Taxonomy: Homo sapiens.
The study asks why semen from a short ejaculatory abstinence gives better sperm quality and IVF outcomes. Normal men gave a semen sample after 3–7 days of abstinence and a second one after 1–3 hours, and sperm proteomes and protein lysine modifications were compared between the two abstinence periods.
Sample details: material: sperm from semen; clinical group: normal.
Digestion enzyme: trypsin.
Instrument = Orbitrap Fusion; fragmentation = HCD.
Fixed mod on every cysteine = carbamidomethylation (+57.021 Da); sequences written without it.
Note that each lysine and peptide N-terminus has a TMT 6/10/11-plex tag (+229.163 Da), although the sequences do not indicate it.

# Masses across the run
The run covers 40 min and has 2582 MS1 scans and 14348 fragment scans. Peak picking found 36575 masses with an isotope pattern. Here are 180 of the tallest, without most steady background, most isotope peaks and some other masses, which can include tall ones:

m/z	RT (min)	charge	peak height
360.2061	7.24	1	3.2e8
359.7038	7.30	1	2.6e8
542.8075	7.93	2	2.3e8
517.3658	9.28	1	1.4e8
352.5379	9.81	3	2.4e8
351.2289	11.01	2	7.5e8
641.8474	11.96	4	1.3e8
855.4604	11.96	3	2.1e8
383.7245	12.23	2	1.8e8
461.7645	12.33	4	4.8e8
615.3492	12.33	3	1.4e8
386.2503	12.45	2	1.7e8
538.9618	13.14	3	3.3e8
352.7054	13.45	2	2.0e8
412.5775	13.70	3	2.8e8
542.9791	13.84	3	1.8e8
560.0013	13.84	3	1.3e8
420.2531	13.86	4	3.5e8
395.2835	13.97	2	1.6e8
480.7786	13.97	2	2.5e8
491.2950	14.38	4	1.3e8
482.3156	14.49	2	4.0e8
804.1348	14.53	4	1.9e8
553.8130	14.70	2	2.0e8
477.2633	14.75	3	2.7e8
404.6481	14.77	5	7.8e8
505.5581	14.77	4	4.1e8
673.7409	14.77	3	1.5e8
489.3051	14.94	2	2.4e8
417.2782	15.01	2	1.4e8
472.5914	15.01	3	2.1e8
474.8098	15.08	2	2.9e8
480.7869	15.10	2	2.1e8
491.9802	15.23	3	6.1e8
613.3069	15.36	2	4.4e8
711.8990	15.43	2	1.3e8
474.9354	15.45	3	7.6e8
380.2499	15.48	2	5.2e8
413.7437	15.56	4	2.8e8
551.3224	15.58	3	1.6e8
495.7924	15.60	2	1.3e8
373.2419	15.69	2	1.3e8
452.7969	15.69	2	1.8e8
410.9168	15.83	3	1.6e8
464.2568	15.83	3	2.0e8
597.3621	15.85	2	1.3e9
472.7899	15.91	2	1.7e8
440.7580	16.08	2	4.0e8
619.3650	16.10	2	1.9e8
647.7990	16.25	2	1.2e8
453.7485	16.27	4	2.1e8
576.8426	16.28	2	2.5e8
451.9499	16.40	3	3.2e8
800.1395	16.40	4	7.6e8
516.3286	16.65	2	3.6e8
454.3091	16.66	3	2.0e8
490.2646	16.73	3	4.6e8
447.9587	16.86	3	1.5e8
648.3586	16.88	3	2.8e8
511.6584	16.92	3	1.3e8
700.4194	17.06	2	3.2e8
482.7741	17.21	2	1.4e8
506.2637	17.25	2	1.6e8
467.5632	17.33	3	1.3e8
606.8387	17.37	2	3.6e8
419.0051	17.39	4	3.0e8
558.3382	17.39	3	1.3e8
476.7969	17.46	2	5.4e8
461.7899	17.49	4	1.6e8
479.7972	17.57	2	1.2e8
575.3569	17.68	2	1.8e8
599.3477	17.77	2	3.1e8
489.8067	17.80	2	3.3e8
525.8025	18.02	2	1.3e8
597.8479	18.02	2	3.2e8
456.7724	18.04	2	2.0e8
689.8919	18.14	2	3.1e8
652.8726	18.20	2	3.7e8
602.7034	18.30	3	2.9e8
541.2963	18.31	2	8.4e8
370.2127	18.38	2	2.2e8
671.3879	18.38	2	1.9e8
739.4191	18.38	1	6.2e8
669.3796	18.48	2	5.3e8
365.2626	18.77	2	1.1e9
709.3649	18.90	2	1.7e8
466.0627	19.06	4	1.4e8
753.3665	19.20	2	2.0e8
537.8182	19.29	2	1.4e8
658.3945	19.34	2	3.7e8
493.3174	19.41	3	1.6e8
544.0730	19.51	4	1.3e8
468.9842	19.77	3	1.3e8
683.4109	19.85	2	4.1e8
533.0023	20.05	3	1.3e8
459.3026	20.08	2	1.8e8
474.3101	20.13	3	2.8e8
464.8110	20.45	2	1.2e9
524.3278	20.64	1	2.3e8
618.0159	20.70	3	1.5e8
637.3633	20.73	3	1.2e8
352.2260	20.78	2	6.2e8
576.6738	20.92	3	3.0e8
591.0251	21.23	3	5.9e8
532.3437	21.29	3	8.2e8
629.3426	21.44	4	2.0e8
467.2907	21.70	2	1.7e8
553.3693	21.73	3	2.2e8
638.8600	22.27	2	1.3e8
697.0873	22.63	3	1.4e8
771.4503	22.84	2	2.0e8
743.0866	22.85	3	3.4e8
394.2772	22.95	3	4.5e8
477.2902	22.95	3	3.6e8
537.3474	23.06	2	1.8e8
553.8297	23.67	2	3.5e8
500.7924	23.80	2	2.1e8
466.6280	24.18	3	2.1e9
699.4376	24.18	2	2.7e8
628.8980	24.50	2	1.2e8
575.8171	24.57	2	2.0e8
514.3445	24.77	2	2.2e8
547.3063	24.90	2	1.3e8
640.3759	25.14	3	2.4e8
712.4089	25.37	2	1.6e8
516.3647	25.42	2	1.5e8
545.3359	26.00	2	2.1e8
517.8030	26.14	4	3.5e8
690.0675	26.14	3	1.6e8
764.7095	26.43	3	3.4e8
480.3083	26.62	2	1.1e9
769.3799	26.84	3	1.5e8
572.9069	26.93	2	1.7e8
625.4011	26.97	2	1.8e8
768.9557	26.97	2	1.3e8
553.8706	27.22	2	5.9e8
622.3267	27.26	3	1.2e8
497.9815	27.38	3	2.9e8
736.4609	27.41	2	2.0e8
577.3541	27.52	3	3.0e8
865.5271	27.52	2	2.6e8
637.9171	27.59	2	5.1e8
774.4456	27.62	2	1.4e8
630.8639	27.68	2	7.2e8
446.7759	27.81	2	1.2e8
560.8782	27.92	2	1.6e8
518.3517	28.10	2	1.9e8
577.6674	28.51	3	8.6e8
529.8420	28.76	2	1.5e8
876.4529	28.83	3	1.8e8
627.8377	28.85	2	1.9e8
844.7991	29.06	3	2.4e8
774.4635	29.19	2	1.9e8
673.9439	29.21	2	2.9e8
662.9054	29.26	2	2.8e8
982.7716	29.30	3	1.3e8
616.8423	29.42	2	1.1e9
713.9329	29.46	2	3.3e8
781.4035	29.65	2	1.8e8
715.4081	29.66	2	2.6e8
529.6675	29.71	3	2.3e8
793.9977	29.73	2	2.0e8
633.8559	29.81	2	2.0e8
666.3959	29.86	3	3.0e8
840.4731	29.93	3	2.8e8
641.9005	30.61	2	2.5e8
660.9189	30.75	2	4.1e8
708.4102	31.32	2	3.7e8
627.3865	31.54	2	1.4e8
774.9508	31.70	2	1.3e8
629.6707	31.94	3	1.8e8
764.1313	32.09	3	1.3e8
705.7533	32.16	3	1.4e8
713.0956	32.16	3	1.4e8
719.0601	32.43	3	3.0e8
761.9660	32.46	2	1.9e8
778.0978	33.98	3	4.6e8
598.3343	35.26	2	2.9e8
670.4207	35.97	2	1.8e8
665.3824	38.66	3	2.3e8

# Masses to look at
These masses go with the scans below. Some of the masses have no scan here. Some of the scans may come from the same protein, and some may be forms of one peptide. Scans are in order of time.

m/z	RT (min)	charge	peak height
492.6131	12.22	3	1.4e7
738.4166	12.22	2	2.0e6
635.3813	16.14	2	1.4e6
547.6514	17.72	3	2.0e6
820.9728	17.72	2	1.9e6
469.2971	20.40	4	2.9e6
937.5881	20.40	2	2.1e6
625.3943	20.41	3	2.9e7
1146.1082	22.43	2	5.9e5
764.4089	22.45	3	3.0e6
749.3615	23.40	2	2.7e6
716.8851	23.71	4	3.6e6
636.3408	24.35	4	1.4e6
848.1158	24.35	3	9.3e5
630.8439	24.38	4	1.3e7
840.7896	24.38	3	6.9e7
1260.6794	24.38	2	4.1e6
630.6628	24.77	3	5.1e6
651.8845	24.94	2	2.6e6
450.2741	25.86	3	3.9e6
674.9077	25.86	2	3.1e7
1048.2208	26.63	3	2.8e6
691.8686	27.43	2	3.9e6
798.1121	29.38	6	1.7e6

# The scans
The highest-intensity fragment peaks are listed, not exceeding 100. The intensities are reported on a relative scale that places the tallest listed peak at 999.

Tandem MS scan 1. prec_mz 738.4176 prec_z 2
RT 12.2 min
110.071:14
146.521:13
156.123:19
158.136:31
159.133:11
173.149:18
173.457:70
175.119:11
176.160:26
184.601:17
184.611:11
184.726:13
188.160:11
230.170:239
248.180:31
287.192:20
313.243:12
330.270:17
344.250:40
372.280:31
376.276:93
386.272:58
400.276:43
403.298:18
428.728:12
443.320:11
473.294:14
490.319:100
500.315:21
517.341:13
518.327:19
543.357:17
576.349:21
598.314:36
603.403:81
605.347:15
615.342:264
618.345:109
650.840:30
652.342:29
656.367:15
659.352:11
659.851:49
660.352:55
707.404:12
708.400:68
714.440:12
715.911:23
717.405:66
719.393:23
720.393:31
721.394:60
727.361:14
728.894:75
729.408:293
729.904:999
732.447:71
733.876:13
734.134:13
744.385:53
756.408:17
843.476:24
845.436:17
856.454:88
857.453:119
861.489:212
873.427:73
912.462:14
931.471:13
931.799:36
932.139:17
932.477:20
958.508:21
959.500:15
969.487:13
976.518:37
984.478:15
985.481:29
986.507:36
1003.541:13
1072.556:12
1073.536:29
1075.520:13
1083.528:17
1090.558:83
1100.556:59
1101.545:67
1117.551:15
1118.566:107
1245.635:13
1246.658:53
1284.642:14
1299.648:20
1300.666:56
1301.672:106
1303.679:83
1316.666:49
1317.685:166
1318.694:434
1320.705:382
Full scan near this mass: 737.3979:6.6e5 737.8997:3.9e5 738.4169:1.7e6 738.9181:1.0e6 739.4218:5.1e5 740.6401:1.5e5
Candidate sequences:
* RNDEELNK 0.99
Source protein: Histone H2A type 1-A (H2AC1, Q96QV6) (or a close relative)
Peak annotations:
m/z 729.904: p-NH3++
m/z 729.408: p-H2O++
m/z 615.342: b3
m/z 230.170: whole tag
m/z 861.489: y5
m/z 490.319: y2
m/z 376.276: y1
m/z 1090.558: y7
m/z 603.403: y3
m/z 873.427: b5
m/z 732.447: y4
m/z 1100.556: b7
m/z 386.272: b1
m/z 744.385: b4
m/z 976.518: y6
m/z 986.507: b6
m/z 598.314: b3-NH3
m/z 1073.536: y7-NH3
m/z 843.476: y5-H2O
m/z 500.315: b2
m/z 958.508: y6-H2O
m/z 1083.528: b7-NH3
m/z 845.436: a5
m/z 473.294: y2-NH3
m/z 727.361: b4-NH3
m/z 969.487: b6-NH3
m/z 1072.556: y7-H2O
m/z 714.440: y4-H2O

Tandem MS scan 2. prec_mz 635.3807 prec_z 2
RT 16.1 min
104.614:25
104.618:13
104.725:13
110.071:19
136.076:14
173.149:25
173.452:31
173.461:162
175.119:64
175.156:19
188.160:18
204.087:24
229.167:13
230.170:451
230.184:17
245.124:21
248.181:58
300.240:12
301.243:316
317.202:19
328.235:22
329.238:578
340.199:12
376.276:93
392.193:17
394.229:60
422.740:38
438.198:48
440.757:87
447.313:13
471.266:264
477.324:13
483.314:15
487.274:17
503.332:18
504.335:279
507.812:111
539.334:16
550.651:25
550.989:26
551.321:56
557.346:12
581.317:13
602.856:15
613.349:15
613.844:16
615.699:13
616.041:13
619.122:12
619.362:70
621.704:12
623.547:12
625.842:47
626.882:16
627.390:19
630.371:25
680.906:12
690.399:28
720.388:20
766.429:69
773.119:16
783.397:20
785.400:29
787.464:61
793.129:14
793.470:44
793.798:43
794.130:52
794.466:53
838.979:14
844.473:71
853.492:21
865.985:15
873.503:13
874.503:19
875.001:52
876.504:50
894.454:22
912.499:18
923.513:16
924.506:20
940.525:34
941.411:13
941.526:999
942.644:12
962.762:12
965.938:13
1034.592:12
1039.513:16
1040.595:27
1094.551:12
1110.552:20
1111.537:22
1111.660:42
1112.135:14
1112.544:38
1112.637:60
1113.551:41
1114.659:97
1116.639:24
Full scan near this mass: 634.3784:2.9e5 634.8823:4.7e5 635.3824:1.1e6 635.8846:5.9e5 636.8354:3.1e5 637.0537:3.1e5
Candidate sequences:
* VPGPADQK 0.99
Source protein: Centrosome-associated protein ALMS1 (ALMS1, Q8TCU4)
Peak annotations:
m/z 941.526: y7
m/z 329.238: b1
m/z 230.170: whole tag
m/z 301.243: a1
m/z 504.335: y2
m/z 471.266: y7++
m/z 376.276: y1
m/z 844.473: y6
m/z 619.362: y3
m/z 766.429: b6
m/z 394.229: y5++
m/z 438.198: int. PGPAD
m/z 422.740: y6++
m/z 690.399: y4
m/z 924.506: y7-NH3
m/z 923.513: y7-H2O
m/z 483.314: b3

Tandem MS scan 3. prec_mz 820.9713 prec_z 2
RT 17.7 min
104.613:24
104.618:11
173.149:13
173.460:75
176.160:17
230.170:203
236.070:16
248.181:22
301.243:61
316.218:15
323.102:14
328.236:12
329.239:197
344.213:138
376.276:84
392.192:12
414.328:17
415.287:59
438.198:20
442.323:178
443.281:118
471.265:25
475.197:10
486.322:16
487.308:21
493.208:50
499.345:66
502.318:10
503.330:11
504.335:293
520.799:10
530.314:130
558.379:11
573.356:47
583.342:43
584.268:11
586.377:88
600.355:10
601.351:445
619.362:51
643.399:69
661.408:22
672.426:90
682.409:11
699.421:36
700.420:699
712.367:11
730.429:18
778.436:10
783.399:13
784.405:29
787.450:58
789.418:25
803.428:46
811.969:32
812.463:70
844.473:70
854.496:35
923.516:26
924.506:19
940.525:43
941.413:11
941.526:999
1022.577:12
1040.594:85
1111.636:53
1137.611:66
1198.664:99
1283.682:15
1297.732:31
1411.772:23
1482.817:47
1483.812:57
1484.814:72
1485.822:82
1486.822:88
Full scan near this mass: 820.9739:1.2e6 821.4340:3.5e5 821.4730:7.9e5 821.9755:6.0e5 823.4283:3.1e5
Relative to scan 2, this peptide measures about 371.18 Da heavier. Shared peaks include that scan's y1, y2, y3, y6, y7 and y7++. Shifted by that mass: that scan's b1 to 700.420 (b5 here), b3 to 854.496 (b7 here), b6 to 1137.611 (b10 here).
Candidate sequences:
* NVSAVPGPADQK 0.99
Source protein: Centrosome-associated protein ALMS1 (ALMS1, Q8TCU4)
Peak annotations:
m/z 941.526: y7
m/z 700.420: b5
m/z 601.351: b4
m/z 504.335: y2
m/z 230.170: whole tag
m/z 344.213: b1
m/z 530.314: b3
m/z 443.281: b2
m/z 1198.664: y10
m/z 672.426: a5
m/z 1040.594: y8
m/z 376.276: y1
m/z 844.473: y6
m/z 812.463: p-NH3++
m/z 1137.611: b10
m/z 415.287: a2
m/z 787.450: y5
m/z 1111.636: y9
m/z 619.362: y3
m/z 573.356: a4
m/z 583.342: b4-H2O
m/z 854.496: b7
m/z 811.969: p-H2O++
m/z 1297.732: y11
m/z 923.516: y7-H2O
m/z 471.265: y7++
m/z 487.308: y2-NH3
m/z 438.198: int. PGPAD
m/z 924.506: y7-NH3
m/z 486.322: y2-H2O
m/z 316.218: a1
m/z 1022.577: b9
m/z 682.409: b5-H2O
m/z 502.318: a3
m/z 520.799: y8++

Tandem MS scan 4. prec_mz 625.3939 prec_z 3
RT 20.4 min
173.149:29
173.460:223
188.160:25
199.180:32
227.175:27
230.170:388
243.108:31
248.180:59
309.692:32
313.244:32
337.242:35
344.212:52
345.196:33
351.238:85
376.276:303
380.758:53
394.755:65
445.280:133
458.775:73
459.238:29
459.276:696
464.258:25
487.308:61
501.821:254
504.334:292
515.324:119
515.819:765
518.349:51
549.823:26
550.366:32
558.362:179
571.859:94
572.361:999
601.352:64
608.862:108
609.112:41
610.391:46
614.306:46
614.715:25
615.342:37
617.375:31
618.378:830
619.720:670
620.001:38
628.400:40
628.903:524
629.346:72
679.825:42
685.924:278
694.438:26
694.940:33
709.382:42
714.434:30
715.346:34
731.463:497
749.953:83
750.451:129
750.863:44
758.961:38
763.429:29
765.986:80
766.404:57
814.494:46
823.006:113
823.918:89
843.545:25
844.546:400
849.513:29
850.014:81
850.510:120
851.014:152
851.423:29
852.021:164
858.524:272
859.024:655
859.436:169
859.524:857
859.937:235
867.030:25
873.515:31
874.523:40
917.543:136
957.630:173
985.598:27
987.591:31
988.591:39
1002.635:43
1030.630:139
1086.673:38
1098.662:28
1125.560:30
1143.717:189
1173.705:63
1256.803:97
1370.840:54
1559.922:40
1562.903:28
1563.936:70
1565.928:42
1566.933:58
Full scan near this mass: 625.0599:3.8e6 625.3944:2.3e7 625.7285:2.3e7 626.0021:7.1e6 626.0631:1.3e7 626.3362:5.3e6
Candidate sequences:
* NKSEILLNQK 0.99
Source protein: Cilia- and flagella-associated protein 276 (CFAP276, Q5T5A4)
Peak annotations:
m/z 572.361: b6++
m/z 618.378: y3
m/z 515.819: b5++
m/z 459.276: b4++
m/z 619.720: p-NH3+++
m/z 628.903: b7++
m/z 731.463: y4
m/z 844.546: y5
m/z 230.170: whole tag
m/z 376.276: y1
m/z 504.334: y2
m/z 685.924: b8++
m/z 1143.717: b6
m/z 957.630: y6
m/z 1030.630: b5
m/z 917.543: b4
m/z 750.451: b9++ isotope
m/z 1256.803: b7
m/z 351.238: b2++
m/z 749.953: b9++
m/z 765.986: y9++
m/z 394.755: b3++
m/z 601.352: y3-NH3
m/z 1173.705: y8
m/z 487.308: y2-NH3
m/z 1370.840: b8
m/z 344.212: b1
m/z 1002.635: a5
m/z 1086.673: y7
m/z 309.692: y3++
m/z 199.180: int. IL-CO
m/z 243.108: int. NQ
m/z 714.434: y4-NH3
m/z 227.175: int. IL

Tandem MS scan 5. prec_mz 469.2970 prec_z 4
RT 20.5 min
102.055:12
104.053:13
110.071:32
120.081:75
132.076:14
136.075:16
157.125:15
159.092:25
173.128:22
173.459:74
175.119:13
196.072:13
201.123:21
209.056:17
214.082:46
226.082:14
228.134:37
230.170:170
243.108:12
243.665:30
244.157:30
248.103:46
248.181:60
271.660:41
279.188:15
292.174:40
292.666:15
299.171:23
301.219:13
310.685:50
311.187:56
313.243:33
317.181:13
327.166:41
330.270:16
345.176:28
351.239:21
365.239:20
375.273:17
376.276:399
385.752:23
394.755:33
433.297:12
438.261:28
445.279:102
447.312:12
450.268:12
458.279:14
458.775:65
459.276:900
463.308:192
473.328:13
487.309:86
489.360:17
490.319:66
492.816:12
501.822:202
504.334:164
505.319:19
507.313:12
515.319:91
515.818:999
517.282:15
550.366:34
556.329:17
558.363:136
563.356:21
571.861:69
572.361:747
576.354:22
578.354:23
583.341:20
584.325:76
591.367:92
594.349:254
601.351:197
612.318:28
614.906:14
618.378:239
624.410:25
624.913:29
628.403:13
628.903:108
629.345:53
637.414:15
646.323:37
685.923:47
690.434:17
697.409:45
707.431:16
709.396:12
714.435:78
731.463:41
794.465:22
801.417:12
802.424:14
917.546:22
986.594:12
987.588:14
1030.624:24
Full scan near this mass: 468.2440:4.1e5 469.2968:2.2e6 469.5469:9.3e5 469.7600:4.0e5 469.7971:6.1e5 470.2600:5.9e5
Same neutral mass as scan 4, at another charge and at about the same time. The peaks in common include that scan's b5++, b6++, b7++, b8++, y1, y2, y3 and y4.
Candidate sequences:
* NKSEILLNQK 0.99
Source protein: Cilia- and flagella-associated protein 276 (CFAP276, Q5T5A4)
Peak annotations:
m/z 515.818: b5++
m/z 459.276: b4++
m/z 572.361: b6++
m/z 376.276: y1
m/z 618.378: y3
m/z 601.351: y3-NH3
m/z 230.170: whole tag
m/z 504.334: y2
m/z 628.903: b7++
m/z 487.309: y2-NH3
m/z 714.435: y4-NH3
m/z 685.923: b8++
m/z 731.463: y4
m/z 228.134: int. LN
m/z 394.755: b3++
m/z 244.157: y2-NH3++
m/z 1030.624: b5
m/z 385.752: b3-H2O++
m/z 578.354: y8-H2O++
m/z 917.546: b4
m/z 351.239: b2++
m/z 563.356: b6-H2O++
m/z 102.055: imm(E)
m/z 243.108: int. NQ
m/z 450.268: b4-H2O++

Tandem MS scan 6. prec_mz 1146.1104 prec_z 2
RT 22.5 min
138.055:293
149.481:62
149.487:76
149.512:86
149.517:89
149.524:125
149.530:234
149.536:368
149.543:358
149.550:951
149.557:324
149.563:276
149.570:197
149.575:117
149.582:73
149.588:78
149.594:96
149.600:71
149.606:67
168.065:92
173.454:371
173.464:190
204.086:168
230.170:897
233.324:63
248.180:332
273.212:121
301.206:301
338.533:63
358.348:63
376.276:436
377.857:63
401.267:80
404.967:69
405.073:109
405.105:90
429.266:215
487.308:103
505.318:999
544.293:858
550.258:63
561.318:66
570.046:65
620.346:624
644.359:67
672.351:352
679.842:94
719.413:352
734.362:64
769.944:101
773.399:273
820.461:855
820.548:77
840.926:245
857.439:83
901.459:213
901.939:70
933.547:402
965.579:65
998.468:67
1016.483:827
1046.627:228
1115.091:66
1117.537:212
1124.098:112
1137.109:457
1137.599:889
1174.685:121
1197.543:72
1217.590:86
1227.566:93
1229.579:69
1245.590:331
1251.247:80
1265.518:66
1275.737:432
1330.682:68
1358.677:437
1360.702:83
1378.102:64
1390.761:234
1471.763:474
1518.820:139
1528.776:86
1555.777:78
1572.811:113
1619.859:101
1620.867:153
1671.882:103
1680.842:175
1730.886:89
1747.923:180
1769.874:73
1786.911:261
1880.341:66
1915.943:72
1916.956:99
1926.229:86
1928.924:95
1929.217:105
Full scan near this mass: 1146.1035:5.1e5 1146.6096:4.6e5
Candidate sequences:
* AQDQTQDTQLITVDEK 0.99
Source protein: NADH dehydrogenase [ubiquinone] iron-sulfur protein 4, mitochondrial (NDUFS4, O43181)
Peak annotations:
m/z 505.318: y2
m/z 230.170: whole tag
m/z 1137.599: p-NH3++
m/z 544.293: b3
m/z 820.461: y5
m/z 1016.483: b7
m/z 620.346: y3
m/z 1471.763: b11
m/z 1137.109: p-H2O++
m/z 1358.677: b10
m/z 376.276: y1
m/z 1275.737: y9
m/z 933.547: y6
m/z 672.351: b4
m/z 719.413: y4
m/z 1245.590: b9
m/z 301.206: b1
m/z 773.399: b5
m/z 1786.911: b14
m/z 1390.761: y10
m/z 1046.627: y7
m/z 429.266: b2
m/z 901.459: b6
m/z 1117.537: b8
m/z 1747.923: y13
m/z 1620.867: y12 isotope
m/z 1518.820: y11
m/z 273.212: a1
m/z 1174.685: y8
m/z 1572.811: b12
m/z 487.308: y2-H2O
m/z 1671.882: b13
m/z 1619.859: y12
m/z 1916.956: b15 isotope
m/z 1730.886: y13-NH3
m/z 1217.590: a9
m/z 401.267: a2
m/z 1555.777: b12-NH3
m/z 1769.874: b14-NH3
m/z 1915.943: b15
m/z 1330.682: a10
m/z 998.468: b7-H2O
m/z 644.359: a4

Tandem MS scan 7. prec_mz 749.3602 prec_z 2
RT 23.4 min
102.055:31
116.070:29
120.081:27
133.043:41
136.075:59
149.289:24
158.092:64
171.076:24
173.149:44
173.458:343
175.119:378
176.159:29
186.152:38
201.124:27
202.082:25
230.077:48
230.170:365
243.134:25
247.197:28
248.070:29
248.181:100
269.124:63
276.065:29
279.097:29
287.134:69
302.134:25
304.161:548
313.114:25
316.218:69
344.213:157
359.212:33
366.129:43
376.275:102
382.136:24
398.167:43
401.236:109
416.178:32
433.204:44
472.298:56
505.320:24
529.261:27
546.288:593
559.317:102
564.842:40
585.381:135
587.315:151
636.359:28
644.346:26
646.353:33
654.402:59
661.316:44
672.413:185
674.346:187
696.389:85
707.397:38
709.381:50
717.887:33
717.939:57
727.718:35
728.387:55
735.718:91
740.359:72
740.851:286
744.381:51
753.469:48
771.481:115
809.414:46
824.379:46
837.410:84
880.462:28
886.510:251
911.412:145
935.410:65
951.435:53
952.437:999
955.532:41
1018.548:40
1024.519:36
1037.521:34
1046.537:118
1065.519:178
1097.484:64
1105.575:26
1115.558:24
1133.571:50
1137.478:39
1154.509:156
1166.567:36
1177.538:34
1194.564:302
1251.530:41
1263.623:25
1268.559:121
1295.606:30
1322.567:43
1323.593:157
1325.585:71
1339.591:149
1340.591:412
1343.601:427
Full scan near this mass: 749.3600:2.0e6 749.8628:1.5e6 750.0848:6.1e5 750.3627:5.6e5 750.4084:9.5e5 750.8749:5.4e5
Candidate sequences:
* NGWSYDIEER 0.99
Source protein: NADH dehydrogenase [ubiquinone] iron-sulfur protein 4, mitochondrial (NDUFS4, O43181)
Peak annotations:
m/z 952.437: b6
m/z 546.288: y4
m/z 304.161: y2
m/z 175.119: y1
m/z 230.170: whole tag
m/z 1194.564: b8
m/z 740.851: p-NH3++
m/z 674.346: b4
m/z 1065.519: b7
m/z 344.213: b1
m/z 1154.509: y9
m/z 587.315: b3
m/z 911.412: y7
m/z 401.236: b2
m/z 559.317: a3
m/z 837.410: b5
m/z 740.359: p-H2O++
m/z 316.218: a1
m/z 287.134: y2-NH3
m/z 935.410: b6-NH3
m/z 1097.484: y8
m/z 158.092: y1-NH3
m/z 136.075: imm(Y)
m/z 809.414: a5
m/z 824.379: y6
m/z 661.316: y5
m/z 433.204: y3
m/z 366.129: int. SYD
m/z 1137.478: y9-NH3
m/z 1166.567: a8
m/z 1177.538: b8-NH3
m/z 1037.521: a7
m/z 646.353: a4
m/z 416.178: y3-NH3
m/z 102.055: imm(E)
m/z 279.097: int. YD
m/z 529.261: y4-NH3
m/z 243.134: int. IE

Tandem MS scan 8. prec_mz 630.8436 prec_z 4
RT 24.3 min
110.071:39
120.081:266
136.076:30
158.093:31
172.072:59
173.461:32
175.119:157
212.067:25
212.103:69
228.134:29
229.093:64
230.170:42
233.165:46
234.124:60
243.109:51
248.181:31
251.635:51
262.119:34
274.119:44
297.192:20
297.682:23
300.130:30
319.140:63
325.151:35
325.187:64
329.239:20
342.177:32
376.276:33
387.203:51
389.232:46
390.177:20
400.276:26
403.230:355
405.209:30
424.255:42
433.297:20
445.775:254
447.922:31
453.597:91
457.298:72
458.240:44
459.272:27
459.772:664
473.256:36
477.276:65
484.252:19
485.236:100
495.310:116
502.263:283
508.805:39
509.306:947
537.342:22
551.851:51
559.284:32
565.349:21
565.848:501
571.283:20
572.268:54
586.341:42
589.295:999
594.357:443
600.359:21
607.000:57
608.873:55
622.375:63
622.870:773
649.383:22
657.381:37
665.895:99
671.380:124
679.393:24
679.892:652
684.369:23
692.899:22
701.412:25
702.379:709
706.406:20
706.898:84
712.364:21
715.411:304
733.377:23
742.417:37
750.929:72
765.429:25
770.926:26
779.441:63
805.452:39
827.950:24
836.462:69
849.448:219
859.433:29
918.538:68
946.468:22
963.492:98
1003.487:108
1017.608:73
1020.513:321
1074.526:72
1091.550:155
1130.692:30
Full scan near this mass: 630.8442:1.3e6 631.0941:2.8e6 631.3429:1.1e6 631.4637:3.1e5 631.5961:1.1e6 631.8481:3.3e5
Candidate sequences:
* VAGHPNIVINNAAGNFISPTER 0.99
Source protein: 2,4-dienoyl-CoA reductase [(3E)-enoyl-CoA-producing], mitochondrial (DECR1, Q16698)
Peak annotations:
m/z 589.295: y5
m/z 509.306: b8++
m/z 622.870: b10++
m/z 702.379: y6
m/z 459.772: b7++
m/z 679.892: b11++
m/z 565.848: b9++
m/z 594.357: b4
m/z 403.230: b6++
m/z 1020.513: y9
m/z 715.411: b12++
m/z 502.263: y4
m/z 120.081: imm(F)
m/z 849.448: y7
m/z 175.119: y1
m/z 1091.550: y10
m/z 671.380: b11-NH3++
m/z 1003.487: y9-NH3
m/z 485.236: y4-NH3
m/z 963.492: y8
m/z 706.898: b12-NH3++
m/z 1017.608: b8
m/z 457.298: b3
m/z 1074.526: y10-NH3
m/z 750.929: b13++
m/z 212.103: int. PN
m/z 836.462: b15++
m/z 918.538: b7
m/z 229.093: int. NN
m/z 325.187: int. PNI
m/z 779.441: b14++
m/z 319.140: int. GNF
m/z 234.124: int. NF-CO
m/z 172.072: int. GN
m/z 572.268: y5-NH3
m/z 251.635: y4++
m/z 387.203: y3-H2O
m/z 243.109: int. AGN
m/z 230.170: whole tag
m/z 424.255: int. PNIV
m/z 110.071: imm(H)
m/z 805.452: b6
m/z 742.417: b13-NH3++
m/z 262.119: int. NF
m/z 342.177: int. INN
m/z 158.093: y1-NH3
m/z 300.130: int. NNA
m/z 1130.692: b9
m/z 405.209: y3
m/z 228.134: int. NI
m/z 400.276: b2
m/z 770.926: b14-NH3++
m/z 827.950: b15-NH3++
m/z 297.682: b4++
m/z 684.369: y6-H2O
m/z 537.342: int. PNIVI
m/z 946.468: y8-NH3
m/z 571.283: y5-H2O
m/z 706.406: b12-H2O++
m/z 329.239: b1
m/z 390.177: int. AGNF
m/z 484.252: y4-H2O

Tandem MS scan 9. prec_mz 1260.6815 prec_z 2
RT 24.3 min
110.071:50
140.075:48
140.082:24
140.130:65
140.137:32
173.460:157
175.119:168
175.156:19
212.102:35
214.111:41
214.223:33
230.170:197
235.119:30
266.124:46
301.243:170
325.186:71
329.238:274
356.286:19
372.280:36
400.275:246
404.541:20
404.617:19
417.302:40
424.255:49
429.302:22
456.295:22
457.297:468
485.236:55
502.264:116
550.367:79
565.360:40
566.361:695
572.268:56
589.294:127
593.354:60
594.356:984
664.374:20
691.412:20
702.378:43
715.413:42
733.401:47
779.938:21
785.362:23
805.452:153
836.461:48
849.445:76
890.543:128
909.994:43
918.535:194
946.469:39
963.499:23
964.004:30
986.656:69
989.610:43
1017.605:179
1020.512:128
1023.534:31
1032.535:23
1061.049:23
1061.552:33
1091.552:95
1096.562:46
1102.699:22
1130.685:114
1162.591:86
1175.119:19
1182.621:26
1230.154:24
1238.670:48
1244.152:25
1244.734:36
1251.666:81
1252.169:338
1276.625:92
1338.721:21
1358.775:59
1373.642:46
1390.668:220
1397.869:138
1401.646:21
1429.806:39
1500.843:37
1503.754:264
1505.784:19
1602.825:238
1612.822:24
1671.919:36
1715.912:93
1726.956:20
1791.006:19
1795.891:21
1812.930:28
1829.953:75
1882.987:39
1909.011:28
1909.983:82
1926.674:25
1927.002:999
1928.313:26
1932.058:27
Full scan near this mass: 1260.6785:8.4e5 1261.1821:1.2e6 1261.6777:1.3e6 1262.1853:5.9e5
The same neutral mass as scan 8, in a different charge state and at about the same time. Recurring here: scan 8's b15++, y1, y4, y5, y6, y7, y9 and y10.
Candidate sequences:
* VAGHPNIVINNAAGNFISPTER 0.99
Source protein: 2,4-dienoyl-CoA reductase [(3E)-enoyl-CoA-producing], mitochondrial (DECR1, Q16698)
Peak annotations:
m/z 1927.002: y18
m/z 594.356: b4
m/z 566.361: a4
m/z 457.297: b3
m/z 1252.169: p-NH3++
m/z 329.238: b1
m/z 1503.754: y14
m/z 400.275: b2
m/z 1602.825: y15
m/z 1390.668: y13
m/z 230.170: whole tag
m/z 918.535: b7
m/z 1017.605: b8
m/z 301.243: a1
m/z 175.119: y1
m/z 805.452: b6
m/z 1020.512: y9
m/z 890.543: a7
m/z 589.294: y5
m/z 502.264: y4
m/z 1130.685: b9
m/z 1091.552: y10
m/z 1715.912: y16
m/z 1276.625: y12
m/z 1162.591: y11
m/z 1909.983: y18-NH3
m/z 1251.666: p-H2O++
m/z 849.445: y7
m/z 1829.953: y17
m/z 325.186: int. PNI
m/z 1358.775: b11
m/z 572.268: y5-NH3
m/z 485.236: y4-NH3
m/z 110.071: imm(H)
m/z 424.255: int. PNIV
m/z 836.461: b15++
m/z 266.124: int. AGH
m/z 1096.562: y21++
m/z 1373.642: y13-NH3
m/z 989.610: a8
m/z 909.994: b16++
m/z 702.378: y6
m/z 715.413: b12++
m/z 1429.806: b12
m/z 946.469: y8-NH3
m/z 1500.843: b13
m/z 1671.919: b15
m/z 1244.734: b10
m/z 372.280: a2
m/z 212.102: int. PN
m/z 1061.552: y20++ isotope
m/z 1023.534: y19-H2O++
m/z 964.004: y18++
m/z 235.119: int. HP
m/z 1812.930: y17-NH3
m/z 1932.058: b17
m/z 1061.049: y20++
m/z 1032.535: y19++
m/z 1102.699: a9
m/z 429.302: a3
m/z 691.412: b5

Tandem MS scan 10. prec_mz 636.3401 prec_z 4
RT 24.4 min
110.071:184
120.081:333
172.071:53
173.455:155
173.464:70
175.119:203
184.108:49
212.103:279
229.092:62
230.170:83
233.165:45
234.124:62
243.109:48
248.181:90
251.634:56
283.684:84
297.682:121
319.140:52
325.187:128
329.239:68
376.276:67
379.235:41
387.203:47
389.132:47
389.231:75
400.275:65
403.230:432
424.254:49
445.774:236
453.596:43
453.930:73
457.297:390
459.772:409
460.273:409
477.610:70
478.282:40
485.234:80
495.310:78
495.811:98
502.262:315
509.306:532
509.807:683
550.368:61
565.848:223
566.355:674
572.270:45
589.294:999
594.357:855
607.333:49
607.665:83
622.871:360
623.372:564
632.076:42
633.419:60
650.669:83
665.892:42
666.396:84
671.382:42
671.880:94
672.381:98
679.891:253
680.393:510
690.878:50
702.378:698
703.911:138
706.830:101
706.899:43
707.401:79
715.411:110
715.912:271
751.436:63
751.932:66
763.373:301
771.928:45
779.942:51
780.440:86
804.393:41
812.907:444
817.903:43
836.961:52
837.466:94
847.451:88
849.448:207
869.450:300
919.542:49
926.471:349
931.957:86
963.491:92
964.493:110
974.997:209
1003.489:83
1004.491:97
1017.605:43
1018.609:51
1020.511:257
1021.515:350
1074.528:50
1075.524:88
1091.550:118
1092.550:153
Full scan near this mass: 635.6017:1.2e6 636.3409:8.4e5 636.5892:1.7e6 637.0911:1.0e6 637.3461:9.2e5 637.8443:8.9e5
Candidate sequences: no peptide assigned

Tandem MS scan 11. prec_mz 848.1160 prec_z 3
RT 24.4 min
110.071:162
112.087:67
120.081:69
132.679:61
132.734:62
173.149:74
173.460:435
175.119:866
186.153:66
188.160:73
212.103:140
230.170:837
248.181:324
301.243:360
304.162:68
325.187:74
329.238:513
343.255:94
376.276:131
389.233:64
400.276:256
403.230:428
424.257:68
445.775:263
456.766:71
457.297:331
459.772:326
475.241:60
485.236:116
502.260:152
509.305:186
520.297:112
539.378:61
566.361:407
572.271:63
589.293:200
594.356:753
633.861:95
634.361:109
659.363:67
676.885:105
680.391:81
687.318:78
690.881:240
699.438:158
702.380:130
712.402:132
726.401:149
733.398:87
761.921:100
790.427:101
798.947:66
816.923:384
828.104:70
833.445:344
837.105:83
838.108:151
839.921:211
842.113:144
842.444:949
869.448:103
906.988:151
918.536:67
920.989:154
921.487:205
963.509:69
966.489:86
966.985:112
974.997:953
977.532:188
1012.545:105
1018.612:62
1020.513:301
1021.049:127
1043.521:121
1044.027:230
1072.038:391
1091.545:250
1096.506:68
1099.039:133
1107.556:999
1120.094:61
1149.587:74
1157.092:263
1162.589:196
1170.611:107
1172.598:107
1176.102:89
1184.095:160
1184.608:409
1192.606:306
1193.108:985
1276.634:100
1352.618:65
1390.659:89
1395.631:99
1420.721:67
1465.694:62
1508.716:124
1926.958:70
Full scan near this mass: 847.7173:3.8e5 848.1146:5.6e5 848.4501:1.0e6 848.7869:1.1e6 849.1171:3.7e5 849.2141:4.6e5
Candidate sequences: unidentified

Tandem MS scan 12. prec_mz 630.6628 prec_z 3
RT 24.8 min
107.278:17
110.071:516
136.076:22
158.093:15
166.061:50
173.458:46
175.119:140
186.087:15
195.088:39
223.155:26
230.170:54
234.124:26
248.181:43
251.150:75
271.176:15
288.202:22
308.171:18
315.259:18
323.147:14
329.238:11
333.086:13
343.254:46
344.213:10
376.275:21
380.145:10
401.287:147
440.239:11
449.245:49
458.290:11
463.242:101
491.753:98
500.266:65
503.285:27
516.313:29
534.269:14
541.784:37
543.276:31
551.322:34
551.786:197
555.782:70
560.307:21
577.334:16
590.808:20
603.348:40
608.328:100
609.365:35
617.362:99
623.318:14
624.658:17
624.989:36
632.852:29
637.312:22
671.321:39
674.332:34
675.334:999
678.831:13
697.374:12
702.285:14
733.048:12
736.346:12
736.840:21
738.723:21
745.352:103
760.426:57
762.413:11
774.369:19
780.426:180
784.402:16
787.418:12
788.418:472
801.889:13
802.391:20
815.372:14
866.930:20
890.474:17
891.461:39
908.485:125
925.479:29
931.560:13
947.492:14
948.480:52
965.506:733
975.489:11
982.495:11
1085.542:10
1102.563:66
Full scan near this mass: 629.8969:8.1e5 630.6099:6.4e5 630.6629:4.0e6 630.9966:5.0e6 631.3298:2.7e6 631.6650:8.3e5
Candidate sequences:
* ICGDIHGQYTDLLR 0.99
Source protein: Serine/threonine-protein phosphatase PP1-beta catalytic subunit (PPP1CB, P62140)
Peak annotations:
m/z 675.334: b4
m/z 965.506: y8
m/z 110.071: imm(H)
m/z 788.418: b5
m/z 551.786: y9++
m/z 780.426: y6
m/z 401.287: y3
m/z 175.119: y1
m/z 908.485: y7
m/z 745.352: b11++
m/z 463.242: b6++
m/z 608.328: y10++
m/z 617.362: y5
m/z 491.753: b7++
m/z 251.150: int. IH
m/z 555.782: b8++
m/z 1102.563: y9
m/z 760.426: a5
m/z 230.170: whole tag
m/z 948.480: y8-NH3
m/z 343.254: b1
m/z 195.088: int. HG
m/z 891.461: y7-NH3
m/z 624.989: p-NH3+++
m/z 543.276: y9-NH3++
m/z 925.479: b6
m/z 516.313: y4
m/z 503.285: b2
m/z 223.155: int. IH-CO
m/z 637.312: b9++
m/z 288.202: y2
m/z 136.076: imm(Y)
m/z 736.840: b11-NH3++
m/z 560.307: b3
m/z 802.391: b12++ isotope
m/z 774.369: y13++
m/z 308.171: int. IHG
m/z 315.259: a1
m/z 890.474: y7-H2O
m/z 624.658: p-H2O+++
m/z 186.087: int. GQ
m/z 271.176: y2-NH3
m/z 158.093: y1-NH3
m/z 323.147: int. HGQ
m/z 947.492: y8-H2O
m/z 678.831: b10-H2O++
m/z 801.889: b12++
m/z 333.086: int. CGD
m/z 736.346: b11-H2O++
m/z 982.495: b7
m/z 762.413: y6-H2O
m/z 380.145: int. YTD
m/z 1085.542: y9-NH3

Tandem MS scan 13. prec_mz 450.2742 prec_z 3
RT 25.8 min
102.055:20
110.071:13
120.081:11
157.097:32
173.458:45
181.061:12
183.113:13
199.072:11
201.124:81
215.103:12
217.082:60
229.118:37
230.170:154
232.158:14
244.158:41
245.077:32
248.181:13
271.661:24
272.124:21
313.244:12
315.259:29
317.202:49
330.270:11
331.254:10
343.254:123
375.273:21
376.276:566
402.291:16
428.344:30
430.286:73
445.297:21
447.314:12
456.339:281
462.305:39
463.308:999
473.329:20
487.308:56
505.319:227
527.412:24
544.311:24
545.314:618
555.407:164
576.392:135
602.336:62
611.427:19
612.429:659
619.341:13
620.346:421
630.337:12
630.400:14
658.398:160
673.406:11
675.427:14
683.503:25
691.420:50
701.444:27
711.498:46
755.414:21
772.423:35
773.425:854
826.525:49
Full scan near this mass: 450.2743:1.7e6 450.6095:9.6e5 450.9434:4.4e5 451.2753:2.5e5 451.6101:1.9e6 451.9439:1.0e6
Candidate sequences:
* SLDLDISK 0.99
Source protein: 3-ketoacyl-CoA thiolase, mitochondrial (ACAA2, P42765)
Peak annotations:
m/z 463.308: y2
m/z 773.425: b5
m/z 545.314: b3
m/z 376.276: y1
m/z 658.398: b4
m/z 230.170: whole tag
m/z 576.392: y3
m/z 201.124: int. IS
m/z 430.286: b2
m/z 691.420: y4
m/z 317.202: b1
m/z 229.118: int. LD
m/z 445.297: y2-H2O
m/z 755.414: b5-H2O
m/z 402.291: a2
m/z 232.158: y2++
m/z 630.400: a4
m/z 183.113: int. IS-H2O
m/z 673.406: y4-H2O

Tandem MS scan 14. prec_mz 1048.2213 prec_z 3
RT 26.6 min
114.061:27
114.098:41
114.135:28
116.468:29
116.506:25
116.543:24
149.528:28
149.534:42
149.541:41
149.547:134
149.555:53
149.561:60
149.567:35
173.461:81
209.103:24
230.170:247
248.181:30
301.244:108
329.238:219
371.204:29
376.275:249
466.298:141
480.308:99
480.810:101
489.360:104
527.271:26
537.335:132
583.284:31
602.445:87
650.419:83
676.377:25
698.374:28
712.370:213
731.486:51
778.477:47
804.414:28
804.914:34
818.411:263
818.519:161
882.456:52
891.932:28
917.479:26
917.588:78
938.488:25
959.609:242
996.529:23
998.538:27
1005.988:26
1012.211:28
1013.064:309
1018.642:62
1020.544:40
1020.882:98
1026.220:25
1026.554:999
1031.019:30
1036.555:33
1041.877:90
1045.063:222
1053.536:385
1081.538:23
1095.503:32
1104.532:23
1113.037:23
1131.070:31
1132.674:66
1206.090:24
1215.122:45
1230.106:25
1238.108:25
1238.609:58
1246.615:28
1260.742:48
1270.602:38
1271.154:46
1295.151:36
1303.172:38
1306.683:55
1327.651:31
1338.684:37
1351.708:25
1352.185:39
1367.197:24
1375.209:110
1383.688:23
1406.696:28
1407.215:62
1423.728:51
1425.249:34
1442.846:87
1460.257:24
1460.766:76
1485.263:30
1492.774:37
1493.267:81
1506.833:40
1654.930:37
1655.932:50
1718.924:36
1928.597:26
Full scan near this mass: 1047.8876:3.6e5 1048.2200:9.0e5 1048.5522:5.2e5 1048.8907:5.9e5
Candidate sequences:
* VHAIQCDVRDPDM[Oxidation]VQNTVSELIK isolated at M+1 0.99
Source protein: 2,4-dienoyl-CoA reductase [(3E)-enoyl-CoA-producing], mitochondrial (DECR1, Q16698)
Peak annotations:
m/z 1026.554: p-CH4SO+++
m/z 1053.536: b7
m/z 1013.064: y16-CH4SO++
m/z 818.411: b12++
m/z 376.275: y1
m/z 230.170: whole tag
m/z 1045.063: y16++
m/z 329.238: b1
m/z 712.370: b10++
m/z 818.519: y5
m/z 466.298: b2
m/z 537.335: b3
m/z 1375.209: y22-CH4SO++
m/z 301.244: a1
m/z 489.360: y2
m/z 1041.877: p-H2O+++
m/z 602.445: y3
m/z 1442.846: y11-CH4SO
m/z 650.419: b4
m/z 917.588: y6
m/z 1132.674: y8
m/z 1407.215: y22++
m/z 1018.642: y7
m/z 1238.609: y19-NH3++ isotope
m/z 1306.683: y21-CH4SO++
m/z 731.486: y4
m/z 1423.728: b10
m/z 1655.932: y13-CH4SO isotope
m/z 1260.742: y9
m/z 778.477: b5
m/z 1506.833: y11
m/z 1270.602: b20++
m/z 1303.172: y20++
m/z 1338.684: y21++
m/z 1654.930: y13-CH4SO
m/z 1718.924: y13
m/z 1036.555: y16-NH3++
m/z 371.204: int. DVR
m/z 891.932: b13++
m/z 1406.696: b10-NH3
m/z 1246.615: y19++
m/z 527.271: b7++
m/z 917.479: y14++
m/z 1238.108: y19-NH3++
m/z 1206.090: b19++
m/z 209.103: int. HA
m/z 1113.037: b17++
m/z 1104.532: b17-NH3++
m/z 1383.688: b22++

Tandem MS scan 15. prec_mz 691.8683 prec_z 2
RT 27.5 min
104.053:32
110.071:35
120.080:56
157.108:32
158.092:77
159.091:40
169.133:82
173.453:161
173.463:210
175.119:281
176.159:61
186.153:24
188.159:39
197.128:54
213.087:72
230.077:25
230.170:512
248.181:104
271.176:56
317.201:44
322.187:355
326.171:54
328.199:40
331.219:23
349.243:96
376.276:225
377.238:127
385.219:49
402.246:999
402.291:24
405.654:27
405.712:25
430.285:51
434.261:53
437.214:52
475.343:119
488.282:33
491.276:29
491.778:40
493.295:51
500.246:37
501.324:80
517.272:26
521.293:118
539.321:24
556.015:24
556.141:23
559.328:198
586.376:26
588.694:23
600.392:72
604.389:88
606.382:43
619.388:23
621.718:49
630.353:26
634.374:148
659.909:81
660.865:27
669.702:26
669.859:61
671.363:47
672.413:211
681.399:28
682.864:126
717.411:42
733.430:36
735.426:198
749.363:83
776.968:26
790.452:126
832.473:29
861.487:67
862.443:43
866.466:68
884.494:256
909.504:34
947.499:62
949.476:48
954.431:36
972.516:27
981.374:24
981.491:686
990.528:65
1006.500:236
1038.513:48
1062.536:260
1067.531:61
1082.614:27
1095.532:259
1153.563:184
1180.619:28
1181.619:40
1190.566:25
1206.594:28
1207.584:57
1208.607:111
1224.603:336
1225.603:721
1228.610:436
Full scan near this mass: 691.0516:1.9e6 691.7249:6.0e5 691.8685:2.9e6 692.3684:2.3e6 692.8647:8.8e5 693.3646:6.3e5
Candidate sequences:
* FGSLTMDGGLR 0.99
Source protein: Serine/threonine-protein kinase TBK1 (TBK1, Q9UHD2)
Peak annotations:
m/z 402.246: y4
m/z 981.491: b7
m/z 230.170: whole tag
m/z 175.119: y1
m/z 1095.532: b9
m/z 1006.500: y10
m/z 735.426: b5
m/z 634.374: b4
m/z 377.238: b1
m/z 682.864: p-H2O++
m/z 521.293: b3
m/z 1208.607: b10
m/z 349.243: a1
m/z 749.363: y7
m/z 158.092: y1-NH3
m/z 866.466: b6
m/z 120.080: imm(F)
m/z 271.176: y2-NH3
m/z 434.261: b2
m/z 493.295: a3
m/z 385.219: y4-NH3
m/z 1038.513: b8
m/z 949.476: y9
m/z 862.443: y8
m/z 606.382: a4
m/z 717.411: b5-H2O
m/z 328.199: y3-NH3
m/z 1181.619: a10 isotope
m/z 500.246: y5-NH3
m/z 104.053: imm(M)
m/z 157.108: y1-H2O
m/z 1180.619: a10
m/z 517.272: y5
m/z 230.077: int. DGG
Probably co-isolated: TVEIPDPVEAGEEVK (3+, m/z 690.72): y1 376.276, b2 430.285, y2 475.343, b3 559.328, y3 604.389, b4 672.413, y4 733.430, y5 790.452, y6 861.487, b6 884.494, y7 990.528

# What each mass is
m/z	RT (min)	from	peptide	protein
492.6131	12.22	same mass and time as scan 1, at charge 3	RNDEELNK	H2AC1 (or a close relative)
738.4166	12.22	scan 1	RNDEELNK	H2AC1 (or a close relative)
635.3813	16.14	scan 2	VPGPADQK	ALMS1
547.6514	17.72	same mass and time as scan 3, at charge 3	NVSAVPGPADQK	ALMS1
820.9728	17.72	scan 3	NVSAVPGPADQK	ALMS1
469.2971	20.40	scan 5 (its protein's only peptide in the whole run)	NKSEILLNQK	CFAP276 (rests on one peptide)
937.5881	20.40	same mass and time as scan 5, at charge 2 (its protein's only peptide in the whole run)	NKSEILLNQK	CFAP276 (rests on one peptide)
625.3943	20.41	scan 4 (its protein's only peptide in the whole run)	NKSEILLNQK	CFAP276 (rests on one peptide)
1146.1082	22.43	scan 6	AQDQTQDTQLITVDEK	NDUFS4
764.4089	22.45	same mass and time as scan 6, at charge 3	AQDQTQDTQLITVDEK	NDUFS4
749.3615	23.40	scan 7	NGWSYDIEER	NDUFS4
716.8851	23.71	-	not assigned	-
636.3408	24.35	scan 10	not assigned	-
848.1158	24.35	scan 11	not assigned	-
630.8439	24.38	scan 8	VAGHPNIVINNAAGNFISPTER	DECR1
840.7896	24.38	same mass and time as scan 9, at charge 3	VAGHPNIVINNAAGNFISPTER	DECR1
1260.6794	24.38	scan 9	VAGHPNIVINNAAGNFISPTER	DECR1
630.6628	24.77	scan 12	ICGDIHGQYTDLLR	PPP1CB
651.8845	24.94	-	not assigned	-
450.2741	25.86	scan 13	SLDLDISK	ACAA2
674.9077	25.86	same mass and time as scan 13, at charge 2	SLDLDISK	ACAA2
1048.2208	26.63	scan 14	VHAIQCDVRDPDM[Oxidation]VQNTVSELIK isolated at M+1	DECR1
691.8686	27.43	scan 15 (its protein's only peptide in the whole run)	FGSLTMDGGLR	TBK1 (rests on one peptide)
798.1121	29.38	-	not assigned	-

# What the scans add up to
- Scans 2 and 3: 2 peptides of Centrosome-associated protein ALMS1 (ALMS1, Q8TCU4). These scans cover residues 1312-1323 of its 4168 residues.
- Scans 6 and 7: 2 peptides of NADH dehydrogenase [ubiquinone] iron-sulfur protein 4, mitochondrial (NDUFS4, O43181). These scans cover residues 43-58 and 141-150 of its 175 residues.
- Scans 8, 9 and 14: 2 peptides of 2,4-dienoyl-CoA reductase [(3E)-enoyl-CoA-producing], mitochondrial (DECR1, Q16698). These scans cover residues 111-155 of its 335 residues.